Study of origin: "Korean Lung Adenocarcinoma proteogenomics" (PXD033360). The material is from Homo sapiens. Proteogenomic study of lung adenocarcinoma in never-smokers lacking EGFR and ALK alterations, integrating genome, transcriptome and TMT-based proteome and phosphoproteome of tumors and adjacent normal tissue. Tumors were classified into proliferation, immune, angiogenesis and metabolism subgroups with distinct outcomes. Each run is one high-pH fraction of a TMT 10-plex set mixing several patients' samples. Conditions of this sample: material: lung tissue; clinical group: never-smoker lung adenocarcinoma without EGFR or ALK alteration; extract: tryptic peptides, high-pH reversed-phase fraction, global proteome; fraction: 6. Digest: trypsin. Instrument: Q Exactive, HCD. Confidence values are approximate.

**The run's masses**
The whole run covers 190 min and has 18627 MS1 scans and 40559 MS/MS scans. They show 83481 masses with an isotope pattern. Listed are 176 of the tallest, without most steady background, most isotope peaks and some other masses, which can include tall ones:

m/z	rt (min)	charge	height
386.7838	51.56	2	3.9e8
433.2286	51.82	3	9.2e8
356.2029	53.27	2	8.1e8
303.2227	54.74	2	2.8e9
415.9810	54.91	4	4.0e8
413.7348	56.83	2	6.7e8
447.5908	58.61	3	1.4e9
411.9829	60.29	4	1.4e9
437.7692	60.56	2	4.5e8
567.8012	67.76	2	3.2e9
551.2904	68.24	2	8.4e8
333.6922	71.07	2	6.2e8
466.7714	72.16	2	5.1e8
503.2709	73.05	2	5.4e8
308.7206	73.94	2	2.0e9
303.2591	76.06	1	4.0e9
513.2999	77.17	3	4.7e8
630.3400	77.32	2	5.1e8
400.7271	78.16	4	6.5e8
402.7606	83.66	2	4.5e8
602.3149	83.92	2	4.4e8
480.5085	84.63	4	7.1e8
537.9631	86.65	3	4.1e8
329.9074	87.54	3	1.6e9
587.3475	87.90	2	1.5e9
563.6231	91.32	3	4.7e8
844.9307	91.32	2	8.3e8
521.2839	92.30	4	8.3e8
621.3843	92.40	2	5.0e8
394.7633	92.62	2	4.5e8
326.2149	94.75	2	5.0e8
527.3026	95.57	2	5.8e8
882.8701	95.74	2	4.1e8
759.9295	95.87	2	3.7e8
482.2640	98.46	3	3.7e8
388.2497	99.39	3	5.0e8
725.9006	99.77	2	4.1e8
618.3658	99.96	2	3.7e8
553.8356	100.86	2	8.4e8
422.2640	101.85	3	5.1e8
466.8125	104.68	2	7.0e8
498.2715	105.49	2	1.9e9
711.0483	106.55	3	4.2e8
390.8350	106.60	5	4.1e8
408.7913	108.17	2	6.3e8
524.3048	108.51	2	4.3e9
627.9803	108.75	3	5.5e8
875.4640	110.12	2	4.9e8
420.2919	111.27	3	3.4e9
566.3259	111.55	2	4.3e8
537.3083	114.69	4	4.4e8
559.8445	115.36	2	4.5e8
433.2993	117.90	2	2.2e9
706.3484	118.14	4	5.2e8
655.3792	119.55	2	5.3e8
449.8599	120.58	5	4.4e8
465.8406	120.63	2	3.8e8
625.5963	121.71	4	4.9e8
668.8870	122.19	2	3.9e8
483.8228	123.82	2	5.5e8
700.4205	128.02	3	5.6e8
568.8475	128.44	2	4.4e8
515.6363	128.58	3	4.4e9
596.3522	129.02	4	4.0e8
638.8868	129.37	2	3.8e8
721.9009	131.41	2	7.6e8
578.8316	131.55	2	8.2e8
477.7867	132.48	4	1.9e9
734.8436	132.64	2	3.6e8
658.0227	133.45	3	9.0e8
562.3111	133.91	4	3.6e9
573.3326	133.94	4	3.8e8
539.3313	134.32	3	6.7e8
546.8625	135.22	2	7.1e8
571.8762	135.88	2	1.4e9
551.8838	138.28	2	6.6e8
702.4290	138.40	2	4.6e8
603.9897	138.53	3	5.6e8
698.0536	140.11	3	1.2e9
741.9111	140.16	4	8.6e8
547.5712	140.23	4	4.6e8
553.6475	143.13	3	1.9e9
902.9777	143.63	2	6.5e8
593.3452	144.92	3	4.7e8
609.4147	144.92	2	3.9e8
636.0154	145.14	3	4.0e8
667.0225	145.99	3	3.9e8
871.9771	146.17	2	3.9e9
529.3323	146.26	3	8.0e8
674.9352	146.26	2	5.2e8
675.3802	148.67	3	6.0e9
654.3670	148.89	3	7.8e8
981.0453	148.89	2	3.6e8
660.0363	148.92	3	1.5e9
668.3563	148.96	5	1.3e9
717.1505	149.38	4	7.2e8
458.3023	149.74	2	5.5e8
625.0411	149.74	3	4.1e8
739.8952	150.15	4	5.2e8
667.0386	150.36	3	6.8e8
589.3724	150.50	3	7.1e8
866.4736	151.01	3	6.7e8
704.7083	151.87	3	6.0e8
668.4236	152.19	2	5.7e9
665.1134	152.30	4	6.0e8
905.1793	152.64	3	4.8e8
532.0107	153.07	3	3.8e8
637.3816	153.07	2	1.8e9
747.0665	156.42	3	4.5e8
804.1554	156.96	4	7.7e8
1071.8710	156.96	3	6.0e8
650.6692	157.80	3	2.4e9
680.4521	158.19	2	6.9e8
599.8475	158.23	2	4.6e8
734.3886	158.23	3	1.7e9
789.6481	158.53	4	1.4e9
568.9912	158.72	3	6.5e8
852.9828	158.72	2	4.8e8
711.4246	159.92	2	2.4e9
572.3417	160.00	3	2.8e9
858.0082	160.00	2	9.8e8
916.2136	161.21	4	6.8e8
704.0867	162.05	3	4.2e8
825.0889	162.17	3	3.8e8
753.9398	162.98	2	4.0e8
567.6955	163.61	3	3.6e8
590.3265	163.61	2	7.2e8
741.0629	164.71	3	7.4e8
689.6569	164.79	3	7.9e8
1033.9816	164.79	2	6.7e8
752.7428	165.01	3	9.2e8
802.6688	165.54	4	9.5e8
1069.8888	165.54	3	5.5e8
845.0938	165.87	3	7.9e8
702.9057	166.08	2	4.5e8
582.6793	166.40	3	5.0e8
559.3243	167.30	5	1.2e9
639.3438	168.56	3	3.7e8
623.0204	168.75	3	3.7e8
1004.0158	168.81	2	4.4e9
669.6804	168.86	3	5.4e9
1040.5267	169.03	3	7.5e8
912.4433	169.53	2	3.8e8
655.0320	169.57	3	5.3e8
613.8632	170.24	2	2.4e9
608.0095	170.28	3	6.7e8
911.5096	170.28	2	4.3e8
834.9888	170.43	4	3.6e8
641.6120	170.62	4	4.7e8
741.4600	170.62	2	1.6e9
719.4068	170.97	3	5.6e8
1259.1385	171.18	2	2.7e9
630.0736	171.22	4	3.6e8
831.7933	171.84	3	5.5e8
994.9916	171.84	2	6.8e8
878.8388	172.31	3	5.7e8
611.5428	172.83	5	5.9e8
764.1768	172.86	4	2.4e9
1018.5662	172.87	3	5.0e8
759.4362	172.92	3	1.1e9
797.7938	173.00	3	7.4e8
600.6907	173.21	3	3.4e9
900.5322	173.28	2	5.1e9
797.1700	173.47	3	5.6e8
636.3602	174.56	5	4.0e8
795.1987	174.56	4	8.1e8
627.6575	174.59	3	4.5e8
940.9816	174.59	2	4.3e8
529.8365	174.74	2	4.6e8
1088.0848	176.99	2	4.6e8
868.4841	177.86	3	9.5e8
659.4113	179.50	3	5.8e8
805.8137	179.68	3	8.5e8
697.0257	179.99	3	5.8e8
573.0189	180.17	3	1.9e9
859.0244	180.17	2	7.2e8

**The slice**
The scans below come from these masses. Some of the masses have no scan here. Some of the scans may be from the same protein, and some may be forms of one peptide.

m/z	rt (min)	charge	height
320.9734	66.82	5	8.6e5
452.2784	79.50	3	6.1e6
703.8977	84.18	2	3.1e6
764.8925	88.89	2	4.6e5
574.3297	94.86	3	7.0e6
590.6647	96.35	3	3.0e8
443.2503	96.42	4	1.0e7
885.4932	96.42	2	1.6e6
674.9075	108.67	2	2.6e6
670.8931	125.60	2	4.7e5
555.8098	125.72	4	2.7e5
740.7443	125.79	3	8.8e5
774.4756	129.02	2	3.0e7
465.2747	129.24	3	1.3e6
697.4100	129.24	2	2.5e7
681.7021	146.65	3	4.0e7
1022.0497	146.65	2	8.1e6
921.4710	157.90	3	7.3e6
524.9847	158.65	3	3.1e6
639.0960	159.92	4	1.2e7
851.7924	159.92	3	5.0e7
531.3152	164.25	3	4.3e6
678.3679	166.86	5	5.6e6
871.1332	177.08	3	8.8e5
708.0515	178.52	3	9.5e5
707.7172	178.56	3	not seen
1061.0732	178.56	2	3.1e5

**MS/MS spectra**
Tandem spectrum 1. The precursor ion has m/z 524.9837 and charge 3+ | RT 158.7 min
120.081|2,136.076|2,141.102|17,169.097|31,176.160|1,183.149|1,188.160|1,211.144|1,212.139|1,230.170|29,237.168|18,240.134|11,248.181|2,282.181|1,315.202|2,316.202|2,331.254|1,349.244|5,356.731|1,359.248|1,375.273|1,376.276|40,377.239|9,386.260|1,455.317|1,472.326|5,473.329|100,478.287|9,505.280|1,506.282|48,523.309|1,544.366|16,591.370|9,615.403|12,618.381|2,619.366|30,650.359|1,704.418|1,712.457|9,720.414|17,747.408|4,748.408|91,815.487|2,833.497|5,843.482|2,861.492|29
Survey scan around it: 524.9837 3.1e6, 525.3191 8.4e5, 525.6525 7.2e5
Matched peaks: y(1) at 376.276 | y(2) at 473.329 | y(2)²⁺ at 237.168 | y(3) at 544.366 | y(4) at 615.403 | y(5) at 712.457 | y(5)²⁺ at 356.731 | b(1) at 377.239 | b(2) at 506.282 | b(3) at 619.366 | b(4) at 748.408 | b(5) at 861.492 | y(1)-NH3 at 359.248 | y(2)-H2O at 455.317 | b(5)-H2O at 843.482 | a(1) at 349.244 | a(2) at 478.287 | a(3) at 591.370 | a(4) at 720.414 | a(5) at 833.497 | internal PA-CO at 141.102 | internal PA at 169.097 | internal LP-CO at 183.149 | internal LP at 211.144 | internal PAA at 240.134 | internal LPA at 282.181 | Imm-F at 120.081 | intact tag at 230.170
Ranked matches:
* (+229.16)-FEIELPAAPK(+229.16) | confident, 99%
Source protein: Regulator of MON1-CCZ1 complex (RMC1, Q96DM3)

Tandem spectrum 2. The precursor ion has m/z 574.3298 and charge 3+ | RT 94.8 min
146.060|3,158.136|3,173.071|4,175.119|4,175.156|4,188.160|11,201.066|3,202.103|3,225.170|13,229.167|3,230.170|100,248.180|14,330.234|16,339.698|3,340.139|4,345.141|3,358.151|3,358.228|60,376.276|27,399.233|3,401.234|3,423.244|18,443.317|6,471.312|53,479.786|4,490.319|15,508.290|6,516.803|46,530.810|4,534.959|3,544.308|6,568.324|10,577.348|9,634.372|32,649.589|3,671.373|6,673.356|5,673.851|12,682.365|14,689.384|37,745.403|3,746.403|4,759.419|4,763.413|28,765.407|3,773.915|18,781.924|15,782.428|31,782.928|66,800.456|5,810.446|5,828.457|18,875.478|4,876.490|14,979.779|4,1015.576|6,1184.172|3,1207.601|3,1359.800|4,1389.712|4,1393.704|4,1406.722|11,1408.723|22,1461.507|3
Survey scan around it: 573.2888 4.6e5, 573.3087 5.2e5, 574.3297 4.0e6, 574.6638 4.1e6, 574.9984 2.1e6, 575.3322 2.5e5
Matched peaks: y(1) at 376.276 | y(2) at 490.319 | y(3) at 577.348 | y(4) at 634.372 | y(5) at 763.413 | y(6) at 876.490 | y(7)²⁺ at 516.803 | b(1) at 358.228 | b(2) at 471.312 | b(3) at 689.384 | b(4)²⁺ at 423.244 | b(5)²⁺ at 479.786 | b(6)²⁺ at 544.308 | b(9)²⁺ at 673.356 | y(5)-H2O at 745.403 | y(7)-NH3 at 1015.576 | y(7)-NH3²⁺ at 508.290 | b(3)-H2O at 671.373 | b(4)-NH3 at 828.457 | a(1) at 330.234 | a(2) at 443.317 | p-H2O³⁺ at 568.324 | internal RIE at 399.233 | intact tag at 230.170
Ranked matches:
* (+229.16)-QIW(+31.99)RIEGSNK(+229.16) | fairly confident, 90%
Source protein: Gelsolin (GSN, P06396)

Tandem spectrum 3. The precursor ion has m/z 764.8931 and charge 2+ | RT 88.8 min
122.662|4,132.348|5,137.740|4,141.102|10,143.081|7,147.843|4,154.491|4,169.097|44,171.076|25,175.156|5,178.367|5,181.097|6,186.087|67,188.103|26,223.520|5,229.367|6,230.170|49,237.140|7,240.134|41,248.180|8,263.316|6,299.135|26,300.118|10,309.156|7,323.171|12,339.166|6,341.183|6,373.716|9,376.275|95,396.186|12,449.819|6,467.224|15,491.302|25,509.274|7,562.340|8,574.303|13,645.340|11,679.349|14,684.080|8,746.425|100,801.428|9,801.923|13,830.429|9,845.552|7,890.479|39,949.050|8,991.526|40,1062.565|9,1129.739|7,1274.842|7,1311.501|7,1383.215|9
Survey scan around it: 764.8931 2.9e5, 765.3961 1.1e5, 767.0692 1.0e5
Matched peaks: y(1) at 376.275 | y(2) at 491.302 | y(3) at 562.340 | y(5) at 746.425 | y(7) at 890.479 | y(8) at 991.526 | y(9) at 1062.565 | b(2) at 171.076 | b(3) at 299.135 | b(4) at 396.186 | b(5) at 467.224 | a(2) at 143.081 | internal PA-CO at 141.102 | internal PA at 169.097 | internal GQ at 186.087 | internal PAA at 240.134 | internal PAAT at 341.183 | intact tag at 230.170
Ranked matches:
* (+42.01)-AGQPAATGSPSADK(+229.16) | confident, 99%
Source protein: Protein C3orf33 (C3orf33, Q6P1S2)

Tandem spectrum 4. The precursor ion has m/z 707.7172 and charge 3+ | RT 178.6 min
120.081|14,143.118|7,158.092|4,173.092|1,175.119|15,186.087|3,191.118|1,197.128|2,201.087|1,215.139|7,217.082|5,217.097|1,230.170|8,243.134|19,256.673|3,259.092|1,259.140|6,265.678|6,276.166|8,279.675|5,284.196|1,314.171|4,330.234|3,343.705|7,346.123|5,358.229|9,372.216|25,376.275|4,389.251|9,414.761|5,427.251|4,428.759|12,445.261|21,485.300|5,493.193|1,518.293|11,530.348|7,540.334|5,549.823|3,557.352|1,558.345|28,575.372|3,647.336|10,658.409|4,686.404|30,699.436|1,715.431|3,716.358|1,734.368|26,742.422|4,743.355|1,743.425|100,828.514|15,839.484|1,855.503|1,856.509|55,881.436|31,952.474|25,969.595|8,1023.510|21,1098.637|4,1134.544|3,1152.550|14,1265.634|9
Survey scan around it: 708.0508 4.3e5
Matched peaks: y(1) at 175.119 | y(2) at 276.166 | y(3) at 389.251 | y(4) at 518.293 | y(5) at 647.336 | y(6) at 734.368 | y(7) at 881.436 | y(8) at 952.474 | y(9) at 1023.510 | y(10) at 1152.550 | y(11) at 1265.634 | b(1) at 358.229 | b(2) at 445.261 | b(3) at 558.345 | b(4) at 686.404 | b(5) at 743.425 | b(6) at 856.509 | b(7) at 969.595 | b(8) at 1098.637 | y(1)-NH3 at 158.092 | y(2)-NH3 at 259.140 | y(6)-H2O at 716.358 | y(10)-H2O at 1134.544 | b(2)-H2O at 427.251 | b(3)-H2O at 540.334 | b(6)-NH3 at 839.484 | a(1) at 330.234 | a(3) at 530.348 | a(4) at 658.409 | a(5) at 715.431 | a(6) at 828.514 | internal EA-CO at 173.092 | internal QG at 186.087 | internal LT-H2O at 197.128 | internal EA at 201.087 | internal LT at 215.139 | internal SE at 217.082 | internal LE at 243.134 | internal EE at 259.092 | internal GIL at 284.196 | internal LEA at 314.171 | internal SEE at 346.123 | internal FSEE at 493.193 | Imm-F at 120.081 | intact tag at 230.170
Ranked matches:
* (+229.16)-QSIQGILEAAFSEELTR | confident, 99%
Source protein: C3a anaphylatoxin chemotactic receptor (C3AR1, Q16581)

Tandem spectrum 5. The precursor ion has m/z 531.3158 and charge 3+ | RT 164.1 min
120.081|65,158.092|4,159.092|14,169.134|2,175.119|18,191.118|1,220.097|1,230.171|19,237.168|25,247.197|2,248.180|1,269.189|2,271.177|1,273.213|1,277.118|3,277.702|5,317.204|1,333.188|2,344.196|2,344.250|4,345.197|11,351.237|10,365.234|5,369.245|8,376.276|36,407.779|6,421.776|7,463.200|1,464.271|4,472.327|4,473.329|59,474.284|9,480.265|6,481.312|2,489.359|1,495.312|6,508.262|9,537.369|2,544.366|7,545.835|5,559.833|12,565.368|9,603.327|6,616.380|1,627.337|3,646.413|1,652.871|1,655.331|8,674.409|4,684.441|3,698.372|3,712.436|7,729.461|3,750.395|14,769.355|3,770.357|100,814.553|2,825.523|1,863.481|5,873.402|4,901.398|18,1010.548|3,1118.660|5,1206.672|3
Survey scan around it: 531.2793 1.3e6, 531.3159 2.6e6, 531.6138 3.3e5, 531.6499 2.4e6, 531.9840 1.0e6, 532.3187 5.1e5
Matched peaks: y(1) at 175.119 | y(3) at 474.284 | y(4) at 603.327 | y(5) at 750.395 | y(6) at 863.481 | y(7) at 1010.548 | y(9) at 1206.672 | b(4) at 729.461 | b(4)²⁺ at 365.234 | b(5)²⁺ at 421.776 | b(6)²⁺ at 495.312 | b(7) at 1118.660 | b(7)²⁺ at 559.833 | b(8)²⁺ at 652.871 | y(1)-NH3 at 158.092 | y(2)-NH3 at 271.177 | b(3)-NH3 at 565.368 | b(4)-NH3 at 712.436 | b(5)-NH3 at 825.523 | internal PVF at 344.196 | internal FEW at 463.200 | Imm-F at 120.081 | Imm-W at 159.092 | intact tag at 230.171
Ranked matches:
* (+229.16)-RPVFIFEWLR | confident, 99%
Source protein: HEAT repeat-containing protein 5B (HEATR5B, Q9P2D3)
Apparently also in the isolation window: (+229.16)-DYFDMFAPK(+229.16) (3+, m/z 531.28): y(1) at 376.276 | y(2) at 473.329 | b(2) at 508.262 | y(3) at 544.366 | b(3) at 655.331 | b(4) at 770.357 | b(5) at 901.398

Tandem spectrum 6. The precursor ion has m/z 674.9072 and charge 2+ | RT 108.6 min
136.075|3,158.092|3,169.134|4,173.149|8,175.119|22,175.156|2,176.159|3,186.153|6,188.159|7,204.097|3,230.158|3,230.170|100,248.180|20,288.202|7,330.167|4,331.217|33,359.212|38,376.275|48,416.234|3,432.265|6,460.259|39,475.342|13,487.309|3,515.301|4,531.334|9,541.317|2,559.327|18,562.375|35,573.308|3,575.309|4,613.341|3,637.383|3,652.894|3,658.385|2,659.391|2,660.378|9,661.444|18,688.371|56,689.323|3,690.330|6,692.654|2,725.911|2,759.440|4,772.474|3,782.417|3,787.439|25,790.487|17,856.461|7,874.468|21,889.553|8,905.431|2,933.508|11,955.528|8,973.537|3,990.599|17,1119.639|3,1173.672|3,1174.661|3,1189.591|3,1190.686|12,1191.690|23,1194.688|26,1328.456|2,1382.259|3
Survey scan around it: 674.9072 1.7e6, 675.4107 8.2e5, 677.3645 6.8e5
Matched peaks: y(1) at 376.275 | y(2) at 475.342 | y(3) at 562.375 | y(4) at 661.444 | y(5) at 790.487 | y(6) at 889.553 | y(7) at 990.599 | b(1) at 359.212 | b(2) at 460.259 | b(3) at 559.327 | b(4) at 688.371 | b(5) at 787.439 | b(6) at 874.468 | b(7) at 973.537 | y(5)-H2O at 772.474 | b(3)-H2O at 541.317 | b(6)-H2O at 856.461 | b(7)-H2O at 955.528 | a(1) at 331.217 | a(2) at 432.265 | a(3) at 531.334 | a(4) at 660.378 | a(5) at 759.440 | internal TVE at 330.167 | intact tag at 230.170
Ranked matches:
* (+229.16)-ETVEVSVK(+229.16) | confident, 99%
Source protein: Zinc transporter ZIP10 (SLC39A10, Q9ULF5)

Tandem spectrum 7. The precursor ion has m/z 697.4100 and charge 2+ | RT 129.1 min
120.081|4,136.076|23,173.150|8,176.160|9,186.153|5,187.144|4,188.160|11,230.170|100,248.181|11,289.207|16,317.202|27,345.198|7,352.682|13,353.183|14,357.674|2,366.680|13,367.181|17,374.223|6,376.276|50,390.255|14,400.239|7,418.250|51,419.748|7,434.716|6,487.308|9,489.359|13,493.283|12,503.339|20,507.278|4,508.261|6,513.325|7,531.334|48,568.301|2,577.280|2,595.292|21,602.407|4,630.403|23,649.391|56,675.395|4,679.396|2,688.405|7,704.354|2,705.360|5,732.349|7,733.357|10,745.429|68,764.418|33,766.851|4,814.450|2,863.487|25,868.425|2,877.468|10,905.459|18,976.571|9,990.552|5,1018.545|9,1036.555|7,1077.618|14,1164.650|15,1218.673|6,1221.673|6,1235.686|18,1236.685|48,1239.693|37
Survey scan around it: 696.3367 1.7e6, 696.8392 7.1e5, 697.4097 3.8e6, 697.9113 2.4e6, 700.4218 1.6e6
Matched peaks: y(1) at 376.276 | y(2) at 489.359 | y(3) at 649.391 | y(4) at 764.418 | y(5) at 863.487 | y(6) at 976.571 | y(7) at 1077.618 | b(1) at 317.202 | b(2) at 418.250 | b(3) at 531.334 | b(4) at 630.403 | b(5) at 745.429 | b(6) at 905.459 | b(7) at 1018.545 | b(2)-H2O at 400.239 | b(3)-H2O at 513.325 | a(1) at 289.207 | a(2) at 390.255 | a(3) at 503.339 | a(4) at 602.407 | a(6) at 877.468 | a(7) at 990.552 | p-H2O²⁺ at 688.405 | intact tag at 230.170
Ranked matches:
* (+229.16)-STIVDC(+57.02)LK(+229.16) | confident, 99%
Source protein: AP-1 complex subunit gamma-1 (AP1G1, O43747)

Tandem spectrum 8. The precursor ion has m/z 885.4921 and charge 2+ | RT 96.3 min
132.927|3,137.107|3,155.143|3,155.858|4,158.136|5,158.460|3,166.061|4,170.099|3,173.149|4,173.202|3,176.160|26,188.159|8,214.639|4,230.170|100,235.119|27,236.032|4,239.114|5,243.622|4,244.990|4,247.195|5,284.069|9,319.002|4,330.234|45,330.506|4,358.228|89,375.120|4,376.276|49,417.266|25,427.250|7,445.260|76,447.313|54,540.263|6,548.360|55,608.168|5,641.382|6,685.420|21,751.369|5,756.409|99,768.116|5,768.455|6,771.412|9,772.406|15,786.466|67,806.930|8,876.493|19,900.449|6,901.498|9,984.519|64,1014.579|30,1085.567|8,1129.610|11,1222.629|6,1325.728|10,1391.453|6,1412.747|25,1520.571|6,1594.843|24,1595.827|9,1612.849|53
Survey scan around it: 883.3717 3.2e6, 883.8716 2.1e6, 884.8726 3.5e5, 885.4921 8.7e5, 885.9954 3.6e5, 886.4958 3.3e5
Matched peaks: y(1) at 376.276 | y(2) at 447.313 | y(3) at 548.360 | y(4) at 685.420 | y(5) at 786.466 | y(6) at 901.498 | y(7) at 1014.579 | y(8) at 1129.610 | y(10) at 1325.728 | y(11) at 1412.747 | b(1) at 358.228 | b(2) at 445.260 | b(4) at 641.382 | b(5) at 756.409 | b(7) at 984.519 | b(8) at 1085.567 | b(9) at 1222.629 | y(5)-H2O at 768.455 | b(2)-H2O at 427.250 | a(1) at 330.234 | a(2) at 417.266 | p-H2O²⁺ at 876.493 | internal TH at 239.114 | internal PVDID at 540.263 | intact tag at 230.170
Ranked matches:
* (+229.16)-QSPVDIDTHTAK(+229.16) | confident, 99%
Source protein: Carbonic anhydrase 2 (CA2, P00918)

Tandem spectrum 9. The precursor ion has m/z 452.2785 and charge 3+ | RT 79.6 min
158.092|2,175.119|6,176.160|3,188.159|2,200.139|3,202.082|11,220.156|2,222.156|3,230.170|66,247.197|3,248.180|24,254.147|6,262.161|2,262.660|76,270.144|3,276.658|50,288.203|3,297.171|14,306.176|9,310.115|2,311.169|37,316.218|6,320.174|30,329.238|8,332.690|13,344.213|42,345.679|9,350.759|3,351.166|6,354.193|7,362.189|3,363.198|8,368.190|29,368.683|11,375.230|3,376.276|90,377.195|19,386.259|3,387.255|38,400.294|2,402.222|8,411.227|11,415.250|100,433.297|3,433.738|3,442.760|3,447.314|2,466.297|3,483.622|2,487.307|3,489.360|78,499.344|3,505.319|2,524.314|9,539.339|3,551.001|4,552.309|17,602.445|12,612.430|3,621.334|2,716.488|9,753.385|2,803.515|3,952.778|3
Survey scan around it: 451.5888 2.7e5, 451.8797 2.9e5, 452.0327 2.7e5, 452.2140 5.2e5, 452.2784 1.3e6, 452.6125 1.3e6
Matched peaks: y(1) at 376.276 | y(2) at 489.360 | y(3) at 602.445 | y(4) at 716.488 | y(5) at 803.515 | b(1) at 344.213 | b(2) at 415.250 | b(3) at 552.309 | b(3)²⁺ at 276.658 | b(4)²⁺ at 320.174 | b(5) at 753.385 | b(5)²⁺ at 377.195 | b(6)²⁺ at 433.738 | b(4)-H2O at 621.334 | b(4)-H2O²⁺ at 311.169 | b(5)-H2O²⁺ at 368.190 | b(5)-NH3²⁺ at 368.683 | a(1) at 316.218 | a(2) at 387.255 | a(3) at 524.314 | internal SN at 202.082 | intact tag at 230.170
Ranked matches:
* (+229.16)-NAHSNILK(+229.16) | confident, 99%
Source protein: MICOS complex subunit MIC60 (IMMT, Q16891)

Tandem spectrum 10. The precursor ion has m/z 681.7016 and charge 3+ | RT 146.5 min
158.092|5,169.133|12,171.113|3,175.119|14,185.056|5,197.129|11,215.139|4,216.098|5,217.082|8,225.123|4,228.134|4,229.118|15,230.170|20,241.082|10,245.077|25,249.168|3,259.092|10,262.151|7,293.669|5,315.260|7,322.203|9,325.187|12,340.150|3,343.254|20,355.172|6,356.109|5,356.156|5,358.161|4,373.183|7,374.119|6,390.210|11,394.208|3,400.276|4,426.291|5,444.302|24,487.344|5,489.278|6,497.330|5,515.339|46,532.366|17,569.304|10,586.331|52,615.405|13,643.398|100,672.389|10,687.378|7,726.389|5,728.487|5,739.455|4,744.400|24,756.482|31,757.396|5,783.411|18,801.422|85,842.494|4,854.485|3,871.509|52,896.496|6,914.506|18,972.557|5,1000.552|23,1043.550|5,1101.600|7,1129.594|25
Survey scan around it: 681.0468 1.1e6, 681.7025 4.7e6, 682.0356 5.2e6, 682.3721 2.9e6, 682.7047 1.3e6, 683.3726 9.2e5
Matched peaks: y(1) at 175.119 | y(2) at 262.151 | y(3) at 390.210 | y(4) at 489.278 | y(5) at 586.331 | y(5)²⁺ at 293.669 | y(6) at 687.378 | y(7) at 744.400 | y(8) at 801.422 | y(9) at 914.506 | y(10) at 1043.550 | b(1) at 343.254 | b(2) at 444.302 | b(3) at 515.339 | b(4) at 643.398 | b(5) at 756.482 | b(6) at 871.509 | b(7) at 1000.552 | b(8) at 1129.594 | y(1)-NH3 at 158.092 | y(3)-NH3 at 373.183 | y(5)-NH3 at 569.304 | y(7)-H2O at 726.389 | y(8)-H2O at 783.411 | y(9)-H2O at 896.496 | b(2)-H2O at 426.291 | b(3)-H2O at 497.330 | b(5)-NH3 at 739.455 | b(6)-NH3 at 854.485 | a(1) at 315.260 | a(3) at 487.344 | a(4) at 615.405 | a(5) at 728.487 | a(7) at 972.557 | a(8) at 1101.600 | internal PV-CO at 169.133 | internal LG at 171.113 | internal PV at 197.129 | internal QS at 216.098 | internal DE-CO at 217.082 | internal VQ at 228.134 | internal LD at 229.118 | internal EE-H2O at 241.082 | internal DE at 245.077 | internal EE at 259.092 | internal PVQ at 325.187 | internal LDE-H2O at 340.150 | internal DEE-H2O at 356.109 | internal LDE at 358.161 | internal DEE at 374.119 | intact tag at 230.170
Ranked matches:
* (+229.16)-LTAQLDEELGGTPVQSR | confident, 99%
Source protein: Gelsolin (GSN, P06396)

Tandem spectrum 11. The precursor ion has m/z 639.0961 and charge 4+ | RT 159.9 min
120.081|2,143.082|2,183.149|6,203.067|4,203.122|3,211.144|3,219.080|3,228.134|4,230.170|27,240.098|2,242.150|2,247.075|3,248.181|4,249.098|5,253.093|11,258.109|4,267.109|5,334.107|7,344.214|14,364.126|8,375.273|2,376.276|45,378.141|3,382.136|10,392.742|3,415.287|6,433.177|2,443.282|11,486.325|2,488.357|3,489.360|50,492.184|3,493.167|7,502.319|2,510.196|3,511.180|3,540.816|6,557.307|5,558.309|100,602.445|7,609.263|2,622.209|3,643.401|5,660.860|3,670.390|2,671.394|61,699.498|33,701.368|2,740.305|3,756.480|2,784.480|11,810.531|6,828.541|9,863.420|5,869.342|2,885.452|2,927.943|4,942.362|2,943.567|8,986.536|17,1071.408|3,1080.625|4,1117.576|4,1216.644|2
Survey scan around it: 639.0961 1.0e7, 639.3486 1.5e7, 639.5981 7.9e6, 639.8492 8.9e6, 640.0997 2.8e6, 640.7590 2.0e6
Matched peaks: y(1) at 376.276 | y(2) at 489.360 | y(3) at 602.445 | y(4) at 699.498 | y(5) at 828.541 | y(6) at 943.567 | y(7) at 1080.625 | y(7)²⁺ at 540.816 | y(13)²⁺ at 885.452 | b(1) at 344.214 | b(2) at 443.282 | b(3) at 558.309 | b(4) at 671.394 | b(5) at 784.480 | b(7) at 986.536 | b(8) at 1117.576 | b(9) at 1216.644 | b(13)²⁺ at 863.420 | b(14)²⁺ at 927.943 | y(5)-H2O at 810.531 | y(9)-NH3²⁺ at 660.860 | a(2) at 415.287 | a(4) at 643.401 | a(5) at 756.480 | internal PI-CO at 183.149 | internal SD at 203.067 | internal PI at 211.144 | internal DM-CO at 219.080 | internal VQ at 228.134 | internal QE-H2O at 240.098 | internal DM at 247.075 | internal EH-H2O at 249.098 | internal HD at 253.093 | internal QE at 258.109 | internal EH at 267.109 | internal SDM at 334.107 | internal EHD-H2O at 364.126 | internal EHD at 382.136 | internal SDMV at 433.177 | internal QEHD at 510.196 | internal EHDE at 511.180 | intact tag at 230.170
Ranked matches:
* (+229.16)-NVDLLSDMVQEHDEPILK(+229.16) | confident, 99%
Source protein: Nucleosome assembly protein 1-like 1 (NAP1L1, P55209)

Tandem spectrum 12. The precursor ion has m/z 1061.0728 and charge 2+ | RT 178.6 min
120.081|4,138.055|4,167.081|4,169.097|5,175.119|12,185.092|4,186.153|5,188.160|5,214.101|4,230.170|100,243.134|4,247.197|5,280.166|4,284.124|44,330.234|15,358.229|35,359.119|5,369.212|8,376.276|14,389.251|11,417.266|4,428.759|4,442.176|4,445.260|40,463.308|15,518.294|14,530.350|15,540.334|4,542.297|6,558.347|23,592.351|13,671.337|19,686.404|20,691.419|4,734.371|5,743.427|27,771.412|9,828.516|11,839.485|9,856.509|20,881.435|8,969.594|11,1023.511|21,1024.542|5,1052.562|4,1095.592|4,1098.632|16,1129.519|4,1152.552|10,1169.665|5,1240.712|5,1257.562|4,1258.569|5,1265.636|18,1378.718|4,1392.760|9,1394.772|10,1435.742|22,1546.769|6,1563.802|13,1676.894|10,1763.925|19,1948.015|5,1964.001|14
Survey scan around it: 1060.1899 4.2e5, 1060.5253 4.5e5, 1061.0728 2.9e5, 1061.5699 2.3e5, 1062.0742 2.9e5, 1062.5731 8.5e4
The same neutral mass as scan 4, at another charge and at about the same time. Shared peaks include scan 4's y(1), y(3), y(4), y(6), y(7), y(9), y(10) and y(11).
Matched peaks: y(1) at 175.119 | y(3) at 389.251 | y(4) at 518.294 | y(6) at 734.371 | y(7) at 881.435 | y(9) at 1023.511 | y(10) at 1152.552 | y(11) at 1265.636 | y(12) at 1378.718 | y(13) at 1435.742 | y(14) at 1563.802 | y(15) at 1676.894 | y(16) at 1763.925 | b(1) at 358.229 | b(2) at 445.260 | b(3) at 558.347 | b(4) at 686.404 | b(5) at 743.427 | b(6) at 856.509 | b(7) at 969.594 | b(8) at 1098.632 | b(9) at 1169.665 | b(10) at 1240.712 | y(14)-NH3 at 1546.769 | b(3)-H2O at 540.334 | b(6)-NH3 at 839.485 | a(1) at 330.234 | a(2) at 417.266 | a(3) at 530.350 | a(6) at 828.516 | p-NH3²⁺ at 1052.562 | internal LE at 243.134 | Imm-F at 120.081 | intact tag at 230.170
Ranked matches:
* (+229.16)-QSIQGILEAAFSEELTR | confident, 99%
Source protein: C3a anaphylatoxin chemotactic receptor (C3AR1, Q16581)

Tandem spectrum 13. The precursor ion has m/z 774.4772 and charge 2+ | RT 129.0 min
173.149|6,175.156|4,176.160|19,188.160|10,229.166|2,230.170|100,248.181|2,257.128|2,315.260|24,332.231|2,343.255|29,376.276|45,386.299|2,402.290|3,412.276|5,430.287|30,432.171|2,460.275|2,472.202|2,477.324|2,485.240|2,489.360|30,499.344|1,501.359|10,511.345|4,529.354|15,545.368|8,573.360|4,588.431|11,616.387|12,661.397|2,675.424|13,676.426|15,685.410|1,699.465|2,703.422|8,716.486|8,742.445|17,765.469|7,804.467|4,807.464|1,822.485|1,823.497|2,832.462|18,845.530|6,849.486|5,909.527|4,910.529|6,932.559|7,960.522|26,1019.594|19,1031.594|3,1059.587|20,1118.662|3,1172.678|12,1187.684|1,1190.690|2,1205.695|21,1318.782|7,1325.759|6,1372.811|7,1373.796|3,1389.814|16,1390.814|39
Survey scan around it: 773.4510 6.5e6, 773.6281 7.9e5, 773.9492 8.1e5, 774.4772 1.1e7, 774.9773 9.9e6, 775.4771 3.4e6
Matched peaks: y(1) at 376.276 | y(2) at 489.360 | y(3) at 588.431 | y(4) at 716.486 | y(5) at 845.530 | y(6) at 932.559 | y(7) at 1019.594 | y(8) at 1118.662 | y(9) at 1205.695 | b(1) at 343.255 | b(2) at 430.287 | b(3) at 529.354 | b(4) at 616.387 | b(5) at 703.422 | b(6) at 832.462 | b(7) at 960.522 | b(8) at 1059.587 | b(9) at 1172.678 | y(4)-NH3 at 699.465 | y(9)-H2O at 1187.684 | b(2)-H2O at 412.276 | b(3)-H2O at 511.345 | b(5)-H2O at 685.410 | a(1) at 315.260 | a(2) at 402.290 | a(3) at 501.359 | a(5) at 675.424 | a(6) at 804.467 | a(8) at 1031.594 | p-H2O²⁺ at 765.469 | internal SSEQ at 432.171 | intact tag at 230.170
Ranked matches:
* (+229.16)-ISVSSEQVLK(+229.16) | confident, 99%
Source protein: Carbonic anhydrase 2 (CA2, P00918)

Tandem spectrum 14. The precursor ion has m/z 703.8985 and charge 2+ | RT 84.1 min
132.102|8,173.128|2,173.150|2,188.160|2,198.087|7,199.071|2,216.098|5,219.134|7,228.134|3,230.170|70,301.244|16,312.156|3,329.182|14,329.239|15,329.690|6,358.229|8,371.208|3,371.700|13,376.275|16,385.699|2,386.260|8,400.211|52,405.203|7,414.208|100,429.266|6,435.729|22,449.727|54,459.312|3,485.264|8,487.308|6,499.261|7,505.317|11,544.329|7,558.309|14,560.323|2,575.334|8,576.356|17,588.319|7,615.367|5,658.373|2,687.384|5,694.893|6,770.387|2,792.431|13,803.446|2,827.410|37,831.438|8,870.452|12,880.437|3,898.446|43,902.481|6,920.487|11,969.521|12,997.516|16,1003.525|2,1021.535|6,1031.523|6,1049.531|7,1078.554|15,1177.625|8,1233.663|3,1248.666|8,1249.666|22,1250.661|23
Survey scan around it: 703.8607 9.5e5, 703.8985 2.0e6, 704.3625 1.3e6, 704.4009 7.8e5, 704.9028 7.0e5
Matched peaks: y(1) at 376.275 | y(2) at 505.317 | y(3) at 576.356 | y(5) at 792.431 | y(7) at 920.487 | y(8) at 1021.535 | y(9) at 1078.554 | b(1) at 329.239 | b(2) at 386.260 | b(3) at 487.308 | b(4) at 544.329 | b(5) at 615.367 | b(7) at 831.438 | b(8) at 902.481 | b(9) at 1031.523 | y(4)-H2O at 687.384 | y(8)-H2O at 1003.525 | a(1) at 301.244 | a(3) at 459.312 | a(7) at 803.446 | p-H2O²⁺ at 694.893 | internal GTG-H2O at 198.087 | internal GTG at 216.098 | intact tag at 230.170
Ranked matches:
* (+229.16)-VGTGASEAEK(+229.16) | confident, 99%
Source protein: Gelsolin (GSN, P06396)

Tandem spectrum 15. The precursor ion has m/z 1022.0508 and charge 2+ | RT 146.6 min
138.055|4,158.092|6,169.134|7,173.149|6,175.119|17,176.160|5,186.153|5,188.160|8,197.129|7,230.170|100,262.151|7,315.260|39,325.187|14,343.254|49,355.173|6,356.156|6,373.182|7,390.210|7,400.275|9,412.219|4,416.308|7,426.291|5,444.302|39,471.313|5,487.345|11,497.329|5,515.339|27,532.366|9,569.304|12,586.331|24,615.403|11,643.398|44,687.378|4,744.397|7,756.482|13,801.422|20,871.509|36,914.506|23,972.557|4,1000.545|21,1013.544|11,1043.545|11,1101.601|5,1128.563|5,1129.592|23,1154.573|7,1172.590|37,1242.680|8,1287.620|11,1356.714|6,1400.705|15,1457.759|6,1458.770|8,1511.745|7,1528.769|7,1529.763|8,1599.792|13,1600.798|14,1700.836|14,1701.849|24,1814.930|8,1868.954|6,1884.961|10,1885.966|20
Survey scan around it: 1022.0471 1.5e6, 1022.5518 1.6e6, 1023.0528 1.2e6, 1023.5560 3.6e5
The same neutral mass as scan 10, in a different charge state and at about the same time. Shared peaks include scan 10's y(2), y(3), y(5), y(6), y(7), y(8), y(9) and y(10).
Matched peaks: y(1) at 175.119 | y(2) at 262.151 | y(3) at 390.210 | y(5) at 586.331 | y(6) at 687.378 | y(7) at 744.397 | y(8) at 801.422 | y(9) at 914.506 | y(10) at 1043.545 | y(11) at 1172.590 | y(12) at 1287.620 | y(13) at 1400.705 | y(14) at 1528.769 | y(15) at 1599.792 | y(16) at 1700.836 | b(1) at 343.254 | b(2) at 444.302 | b(3) at 515.339 | b(4) at 643.398 | b(5) at 756.482 | b(6) at 871.509 | b(7) at 1000.545 | b(8) at 1129.592 | b(9) at 1242.680 | b(11) at 1356.714 | b(12) at 1457.759 | y(1)-NH3 at 158.092 | y(3)-NH3 at 373.182 | y(5)-NH3 at 569.304 | y(11)-H2O at 1154.573 | y(14)-NH3 at 1511.745 | b(2)-H2O at 426.291 | b(3)-H2O at 497.329 | a(1) at 315.260 | a(2) at 416.308 | a(3) at 487.345 | a(4) at 615.403 | a(7) at 972.557 | a(8) at 1101.601 | p-NH3²⁺ at 1013.544 | internal PV-CO at 169.134 | internal PV at 197.129 | internal PVQ at 325.187 | internal PVQS at 412.219 | intact tag at 230.170 | b(12) M+1 at 1458.770 | y(14) M+1 at 1529.763 | y(15) M+1 at 1600.798 | y(16) M+1 at 1701.849
Ranked matches:
* (+229.16)-LTAQLDEELGGTPVQSR | confident, 99%
Source protein: Gelsolin (GSN, P06396)

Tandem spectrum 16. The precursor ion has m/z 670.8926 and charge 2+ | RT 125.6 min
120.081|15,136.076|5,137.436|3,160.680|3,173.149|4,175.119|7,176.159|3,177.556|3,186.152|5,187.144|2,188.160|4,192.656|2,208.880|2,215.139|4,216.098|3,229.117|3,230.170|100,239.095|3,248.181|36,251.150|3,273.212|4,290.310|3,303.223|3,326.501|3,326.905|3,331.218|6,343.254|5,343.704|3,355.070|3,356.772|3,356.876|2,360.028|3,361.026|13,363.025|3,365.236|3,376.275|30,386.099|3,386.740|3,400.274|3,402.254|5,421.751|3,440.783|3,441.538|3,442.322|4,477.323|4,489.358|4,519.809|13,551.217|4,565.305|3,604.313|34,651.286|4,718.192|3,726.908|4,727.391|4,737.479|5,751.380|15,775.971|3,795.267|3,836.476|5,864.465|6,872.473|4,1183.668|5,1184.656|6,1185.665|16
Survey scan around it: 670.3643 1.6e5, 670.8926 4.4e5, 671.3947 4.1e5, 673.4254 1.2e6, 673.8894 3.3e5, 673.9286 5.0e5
Matched peaks: y(1) at 376.275 | y(2) at 477.323 | y(4) at 737.479 | b(1) at 331.218 | b(2) at 402.254 | b(4) at 604.313 | b(5) at 751.380 | b(6) at 864.465 | a(1) at 303.223 | Imm-F at 120.081 | intact tag at 230.170
Ranked matches:
* (+229.16)-TASDFITK(+229.16) | confident, 98%
Source protein: Gelsolin (GSN, P06396)

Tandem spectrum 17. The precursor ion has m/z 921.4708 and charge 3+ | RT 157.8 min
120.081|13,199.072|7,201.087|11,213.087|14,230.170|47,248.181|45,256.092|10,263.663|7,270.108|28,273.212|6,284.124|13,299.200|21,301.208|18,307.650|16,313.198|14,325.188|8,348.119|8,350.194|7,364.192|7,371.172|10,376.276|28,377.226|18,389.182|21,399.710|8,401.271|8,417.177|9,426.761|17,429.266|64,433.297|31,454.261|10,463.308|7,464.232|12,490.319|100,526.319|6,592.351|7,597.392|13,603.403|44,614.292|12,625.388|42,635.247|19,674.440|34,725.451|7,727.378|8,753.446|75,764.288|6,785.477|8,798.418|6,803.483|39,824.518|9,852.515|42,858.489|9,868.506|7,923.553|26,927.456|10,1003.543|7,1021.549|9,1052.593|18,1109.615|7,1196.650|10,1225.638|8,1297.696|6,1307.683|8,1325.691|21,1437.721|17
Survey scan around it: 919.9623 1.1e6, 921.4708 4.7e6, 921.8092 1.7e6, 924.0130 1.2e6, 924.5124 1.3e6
Matched peaks: y(1) at 376.276 | y(2) at 433.297 | y(3) at 490.319 | y(4) at 603.403 | y(5) at 674.440 | y(6) at 803.483 | y(7) at 1021.549 | y(9) at 1225.638 | y(11) at 1437.721 | b(1) at 301.208 | b(2) at 429.266 | b(3) at 526.319 | b(4) at 625.388 | b(5) at 753.446 | b(6) at 852.515 | b(7) at 923.553 | b(8) at 1052.593 | b(9) at 1109.615 | b(10) at 1196.650 | b(11) at 1325.691 | y(6)-H2O at 785.477 | y(7)-H2O at 1003.543 | b(11)-H2O at 1307.683 | a(1) at 273.212 | a(2) at 401.271 | a(4) at 597.392 | a(5) at 725.451 | a(6) at 824.518 | a(11) at 1297.696 | internal AE at 201.087 | internal PD at 213.087 | internal PDG at 270.108 | internal QPV at 325.188 | internal W(+31.99)E at 348.119 | internal PDGF at 417.177 | internal PDGFW(+31.99) at 635.247 | internal PDGFW(+31.99)E at 764.288 | Imm-F at 120.081 | intact tag at 230.170
Ranked matches:
* (+229.16)-AQPVQVAEGSEPDGFW(+31.99)EALGGK(+229.16) | fairly confident, 90%
Source protein: Gelsolin (GSN, P06396)

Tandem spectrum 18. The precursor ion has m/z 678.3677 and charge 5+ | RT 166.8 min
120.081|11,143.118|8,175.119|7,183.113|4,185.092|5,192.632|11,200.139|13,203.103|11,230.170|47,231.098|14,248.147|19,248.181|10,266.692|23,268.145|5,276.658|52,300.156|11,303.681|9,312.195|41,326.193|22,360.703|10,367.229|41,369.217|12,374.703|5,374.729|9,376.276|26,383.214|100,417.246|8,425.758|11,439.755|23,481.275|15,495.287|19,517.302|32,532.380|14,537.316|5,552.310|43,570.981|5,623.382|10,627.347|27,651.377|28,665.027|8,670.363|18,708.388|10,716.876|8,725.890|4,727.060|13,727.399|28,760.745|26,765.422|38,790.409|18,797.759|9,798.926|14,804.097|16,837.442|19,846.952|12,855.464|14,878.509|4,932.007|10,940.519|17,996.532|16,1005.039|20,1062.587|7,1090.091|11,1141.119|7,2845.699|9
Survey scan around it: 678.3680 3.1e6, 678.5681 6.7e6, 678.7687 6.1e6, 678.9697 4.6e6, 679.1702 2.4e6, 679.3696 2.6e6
Matched peaks: y(1) at 376.276 | y(2) at 532.380 | y(2)²⁺ at 266.692 | y(4)²⁺ at 374.729 | y(6)²⁺ at 517.302 | y(11)²⁺ at 798.926 | y(12)²⁺ at 855.464 | y(14)²⁺ at 940.519 | y(14)³⁺ at 627.347 | y(15)²⁺ at 1005.039 | y(15)³⁺ at 670.363 | y(17)²⁺ at 1090.091 | y(17)³⁺ at 727.060 | y(18)³⁺ at 760.745 | y(20)³⁺ at 837.442 | b(1) at 367.229 | b(2) at 495.287 | b(2)²⁺ at 248.147 | b(3) at 552.310 | b(3)²⁺ at 276.658 | b(4) at 651.377 | b(4)²⁺ at 326.193 | b(5) at 765.422 | b(5)²⁺ at 383.214 | b(6) at 878.509 | b(6)²⁺ at 439.755 | y(10)-NH3²⁺ at 716.876 | y(11)-NH3²⁺ at 790.409 | y(12)-NH3²⁺ at 846.952 | y(14)-NH3²⁺ at 932.007 | y(15)-NH3²⁺ at 996.532 | b(3)-NH3²⁺ at 268.145 | b(5)-NH3²⁺ at 374.703 | b(7)-H2O²⁺ at 481.275 | a(4) at 623.382 | internal TE-CO at 203.103 | internal TE at 231.098 | internal GLE at 300.156 | Imm-F at 120.081 | intact tag at 230.170 | y(17)³⁺ M+1 at 727.399
Ranked matches:
* (+229.16)-HQGVNITETGLEGLLFGMLDRETDRK(+229.16) | confident, 99%
Source protein: HEAT repeat-containing protein 5B (HEATR5B, Q9P2D3)

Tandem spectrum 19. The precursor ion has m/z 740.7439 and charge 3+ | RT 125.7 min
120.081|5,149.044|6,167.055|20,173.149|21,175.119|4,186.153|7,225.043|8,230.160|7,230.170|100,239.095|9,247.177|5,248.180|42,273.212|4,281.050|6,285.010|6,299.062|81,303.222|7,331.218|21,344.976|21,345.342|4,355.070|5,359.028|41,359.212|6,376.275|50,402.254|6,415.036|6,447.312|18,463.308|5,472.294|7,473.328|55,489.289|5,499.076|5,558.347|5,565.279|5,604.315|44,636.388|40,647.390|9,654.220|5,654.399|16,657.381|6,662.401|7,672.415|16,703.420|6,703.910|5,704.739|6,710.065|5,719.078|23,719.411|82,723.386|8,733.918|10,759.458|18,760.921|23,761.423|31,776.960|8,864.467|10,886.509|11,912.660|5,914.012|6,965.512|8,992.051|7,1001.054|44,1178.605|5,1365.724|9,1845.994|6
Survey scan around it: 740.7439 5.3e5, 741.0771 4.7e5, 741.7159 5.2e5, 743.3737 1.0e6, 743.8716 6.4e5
Relative to scan 16, the neutral mass is about 879.44 Da heavier. The peaks in common include scan 16's b(1), b(2), b(4), b(6) and y(1).
Matched peaks: y(1) at 376.275 | y(2) at 473.328 | y(3) at 636.388 | b(1) at 331.218 | b(2) at 402.254 | b(3) at 489.289 | b(4) at 604.315 | b(6) at 864.467 | b(7) at 965.512 | a(1) at 303.222 | p-CH4SO³⁺ at 719.411 | Imm-F at 120.081 | intact tag at 230.170
Ranked matches:
* (+229.16)-TASDFITK(+229.16)M(+15.99)DYPK(+229.16) | confident, 99%
Source protein: Gelsolin (GSN, P06396)

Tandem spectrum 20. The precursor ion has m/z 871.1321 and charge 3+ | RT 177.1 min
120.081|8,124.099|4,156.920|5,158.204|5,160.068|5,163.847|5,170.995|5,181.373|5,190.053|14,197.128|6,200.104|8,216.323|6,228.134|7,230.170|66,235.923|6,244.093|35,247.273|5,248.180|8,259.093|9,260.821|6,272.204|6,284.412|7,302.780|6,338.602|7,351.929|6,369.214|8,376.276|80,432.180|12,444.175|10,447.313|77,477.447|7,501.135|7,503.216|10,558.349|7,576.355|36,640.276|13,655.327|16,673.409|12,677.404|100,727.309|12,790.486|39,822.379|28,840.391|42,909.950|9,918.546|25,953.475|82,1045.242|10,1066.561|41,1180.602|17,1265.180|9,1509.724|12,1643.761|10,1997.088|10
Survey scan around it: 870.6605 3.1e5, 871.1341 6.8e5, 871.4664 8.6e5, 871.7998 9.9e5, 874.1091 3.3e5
Matched peaks: y(1) at 376.276 | y(2) at 447.313 | y(3) at 576.355 | y(4) at 677.404 | y(5) at 790.486 | y(6) at 918.546 | b(1) at 190.053 | b(3) at 432.180 | b(4) at 503.216 | b(5) at 640.276 | b(6) at 727.309 | b(7) at 840.391 | b(8) at 953.475 | b(9) at 1066.561 | b(10) at 1180.602 | b(11)²⁺ at 655.327 | b(13) at 1509.724 | y(3)-H2O at 558.349 | b(7)-H2O at 822.379 | internal AQ at 200.104 | internal LN at 228.134 | internal NE at 244.093 | internal EE at 259.093 | internal NEEA at 444.175 | intact tag at 230.170
Ranked matches:
* (+42.01)-M(+15.99)ELAHSLLLNEEALAQITEAK(+229.16) | confident, 99%
Source protein: HEAT repeat-containing protein 5B (HEATR5B, Q9P2D3)

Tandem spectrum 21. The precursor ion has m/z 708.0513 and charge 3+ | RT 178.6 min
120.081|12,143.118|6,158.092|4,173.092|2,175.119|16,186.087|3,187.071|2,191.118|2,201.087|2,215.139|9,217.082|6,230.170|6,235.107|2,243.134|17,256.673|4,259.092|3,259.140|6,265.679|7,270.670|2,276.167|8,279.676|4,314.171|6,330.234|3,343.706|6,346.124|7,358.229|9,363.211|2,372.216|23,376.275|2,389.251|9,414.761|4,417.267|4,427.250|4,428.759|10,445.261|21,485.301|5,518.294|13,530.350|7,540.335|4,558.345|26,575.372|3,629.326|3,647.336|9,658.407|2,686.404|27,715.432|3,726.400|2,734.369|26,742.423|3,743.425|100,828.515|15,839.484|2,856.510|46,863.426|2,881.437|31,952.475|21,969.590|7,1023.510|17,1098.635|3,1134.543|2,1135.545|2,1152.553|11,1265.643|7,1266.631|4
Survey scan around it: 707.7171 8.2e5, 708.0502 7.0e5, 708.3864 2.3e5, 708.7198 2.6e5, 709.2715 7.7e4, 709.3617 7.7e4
Matched peaks: y(1) at 175.119 | y(2) at 276.167 | y(3) at 389.251 | y(4) at 518.294 | y(5) at 647.336 | y(6) at 734.369 | y(7) at 881.437 | y(8) at 952.475 | y(9) at 1023.510 | y(10) at 1152.553 | y(11) at 1265.643 | b(1) at 358.229 | b(2) at 445.261 | b(3) at 558.345 | b(4) at 686.404 | b(5) at 743.425 | b(6) at 856.510 | b(7) at 969.590 | b(8) at 1098.635 | y(1)-NH3 at 158.092 | y(2)-NH3 at 259.140 | y(5)-H2O at 629.326 | y(7)-H2O at 863.426 | y(10)-H2O at 1134.543 | b(2)-H2O at 427.250 | b(3)-H2O at 540.335 | b(5)-NH3 at 726.400 | b(6)-NH3 at 839.484 | a(1) at 330.234 | a(2) at 417.267 | a(3) at 530.350 | a(4) at 658.407 | a(5) at 715.432 | a(6) at 828.515 | internal EA-CO at 173.092 | internal QG at 186.087 | internal EA at 201.087 | internal LT at 215.139 | internal SE at 217.082 | internal FS at 235.107 | internal LE at 243.134 | internal EE at 259.092 | internal LEA at 314.171 | internal SEE at 346.124 | Imm-F at 120.081 | intact tag at 230.170 | y(10)-H2O M+1 at 1135.545
Ranked matches:
* (+229.16)-QSIQGILEAAFSEELTR picked at isotope +1 | confident, 99%
Source protein: C3a anaphylatoxin chemotactic receptor (C3AR1, Q16581)

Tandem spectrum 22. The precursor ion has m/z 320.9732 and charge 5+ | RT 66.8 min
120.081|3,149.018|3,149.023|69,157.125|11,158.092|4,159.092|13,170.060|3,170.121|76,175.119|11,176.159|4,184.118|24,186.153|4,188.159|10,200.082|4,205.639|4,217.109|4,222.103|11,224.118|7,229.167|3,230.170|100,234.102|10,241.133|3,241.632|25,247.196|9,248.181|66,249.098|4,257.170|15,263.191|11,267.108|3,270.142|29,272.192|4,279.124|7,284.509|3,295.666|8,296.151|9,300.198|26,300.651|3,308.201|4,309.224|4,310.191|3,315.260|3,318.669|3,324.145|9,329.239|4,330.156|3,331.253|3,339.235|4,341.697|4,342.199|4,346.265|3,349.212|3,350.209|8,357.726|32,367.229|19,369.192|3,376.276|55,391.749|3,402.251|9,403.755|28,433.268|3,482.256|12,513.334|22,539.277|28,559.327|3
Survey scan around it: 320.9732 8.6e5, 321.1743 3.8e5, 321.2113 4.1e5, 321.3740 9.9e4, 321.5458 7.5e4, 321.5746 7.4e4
Matched peaks: y(1) at 376.276 | y(2) at 513.334 | y(2)²⁺ at 257.170 | y(3)²⁺ at 350.209 | b(1) at 367.229 | b(1)²⁺ at 184.118 | b(2) at 482.256 | b(2)²⁺ at 241.632 | b(3) at 539.277 | b(3)²⁺ at 270.142 | b(4)²⁺ at 318.669 | y(3)-NH3²⁺ at 341.697 | a(1) at 339.235 | Imm-W at 159.092 | intact tag at 230.170
Ranked matches:
* (+229.16)-HN(+0.98)GPEHWHK(+229.16) | confident, 99%
Source protein: Carbonic anhydrase 2 (CA2, P00918)

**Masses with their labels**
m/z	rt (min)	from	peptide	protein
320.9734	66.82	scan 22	(+229.16)-HN(+0.98)GPEHWHK(+229.16)	CA2
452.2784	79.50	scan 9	(+229.16)-NAHSNILK(+229.16)	IMMT
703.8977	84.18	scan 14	(+229.16)-VGTGASEAEK(+229.16)	GSN
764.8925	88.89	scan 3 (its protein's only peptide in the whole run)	(+42.01)-AGQPAATGSPSADK(+229.16)	C3orf33 (rests on one peptide)
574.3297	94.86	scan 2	(+229.16)-QIW(+31.99)RIEGSNK(+229.16)	GSN
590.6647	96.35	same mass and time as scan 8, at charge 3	(+229.16)-QSPVDIDTHTAK(+229.16)	CA2
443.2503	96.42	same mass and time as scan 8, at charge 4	(+229.16)-QSPVDIDTHTAK(+229.16)	CA2
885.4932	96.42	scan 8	(+229.16)-QSPVDIDTHTAK(+229.16)	CA2
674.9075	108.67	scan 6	(+229.16)-ETVEVSVK(+229.16)	SLC39A10
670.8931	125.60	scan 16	(+229.16)-TASDFITK(+229.16)	GSN
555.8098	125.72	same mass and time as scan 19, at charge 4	(+229.16)-TASDFITK(+229.16)M(+15.99)DYPK(+229.16)	GSN
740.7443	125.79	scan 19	(+229.16)-TASDFITK(+229.16)M(+15.99)DYPK(+229.16)	GSN
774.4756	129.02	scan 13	(+229.16)-ISVSSEQVLK(+229.16)	CA2
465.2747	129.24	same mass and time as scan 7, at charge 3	(+229.16)-STIVDC(+57.02)LK(+229.16)	AP1G1
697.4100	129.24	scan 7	(+229.16)-STIVDC(+57.02)LK(+229.16)	AP1G1
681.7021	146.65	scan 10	(+229.16)-LTAQLDEELGGTPVQSR	GSN
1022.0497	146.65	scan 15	(+229.16)-LTAQLDEELGGTPVQSR	GSN
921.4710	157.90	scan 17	(+229.16)-AQPVQVAEGSEPDGFW(+31.99)EALGGK(+229.16)	GSN
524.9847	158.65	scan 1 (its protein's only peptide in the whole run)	(+229.16)-FEIELPAAPK(+229.16)	RMC1 (rests on one peptide)
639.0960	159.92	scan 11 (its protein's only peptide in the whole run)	(+229.16)-NVDLLSDMVQEHDEPILK(+229.16)	NAP1L1 (rests on one peptide)
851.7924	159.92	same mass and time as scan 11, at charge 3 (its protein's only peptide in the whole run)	(+229.16)-NVDLLSDMVQEHDEPILK(+229.16)	NAP1L1 (rests on one peptide)
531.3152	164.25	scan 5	(+229.16)-RPVFIFEWLR	HEATR5B
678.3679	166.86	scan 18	(+229.16)-HQGVNITETGLEGLLFGMLDRETDRK(+229.16)	HEATR5B
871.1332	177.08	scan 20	(+42.01)-M(+15.99)ELAHSLLLNEEALAQITEAK(+229.16)	HEATR5B
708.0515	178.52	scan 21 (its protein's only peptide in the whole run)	(+229.16)-QSIQGILEAAFSEELTR picked at isotope +1	C3AR1 (rests on one peptide)
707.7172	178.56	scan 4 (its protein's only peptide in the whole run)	(+229.16)-QSIQGILEAAFSEELTR	C3AR1 (rests on one peptide)
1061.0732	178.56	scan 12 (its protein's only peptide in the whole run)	(+229.16)-QSIQGILEAAFSEELTR	C3AR1 (rests on one peptide)

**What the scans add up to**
- Scans 2, 10, 14, 15, 16, 17 and 19: 6 peptides of Gelsolin (GSN, P06396). These scans cover residues 361-373, 448-457, 509-525, 606-615 and 627-648 of its 782 residues.
- Scans 5, 18 and 20: 3 peptides of HEAT repeat-containing protein 5B (HEATR5B, Q9P2D3). These scans cover residues 1-31 and 1139-1164 of its 2071 residues.
- Scans 8, 13 and 22: 3 peptides of Carbonic anhydrase 2 (CA2, P00918). These scans cover residues 10-18, 28-39 and 215-224 of its 260 residues.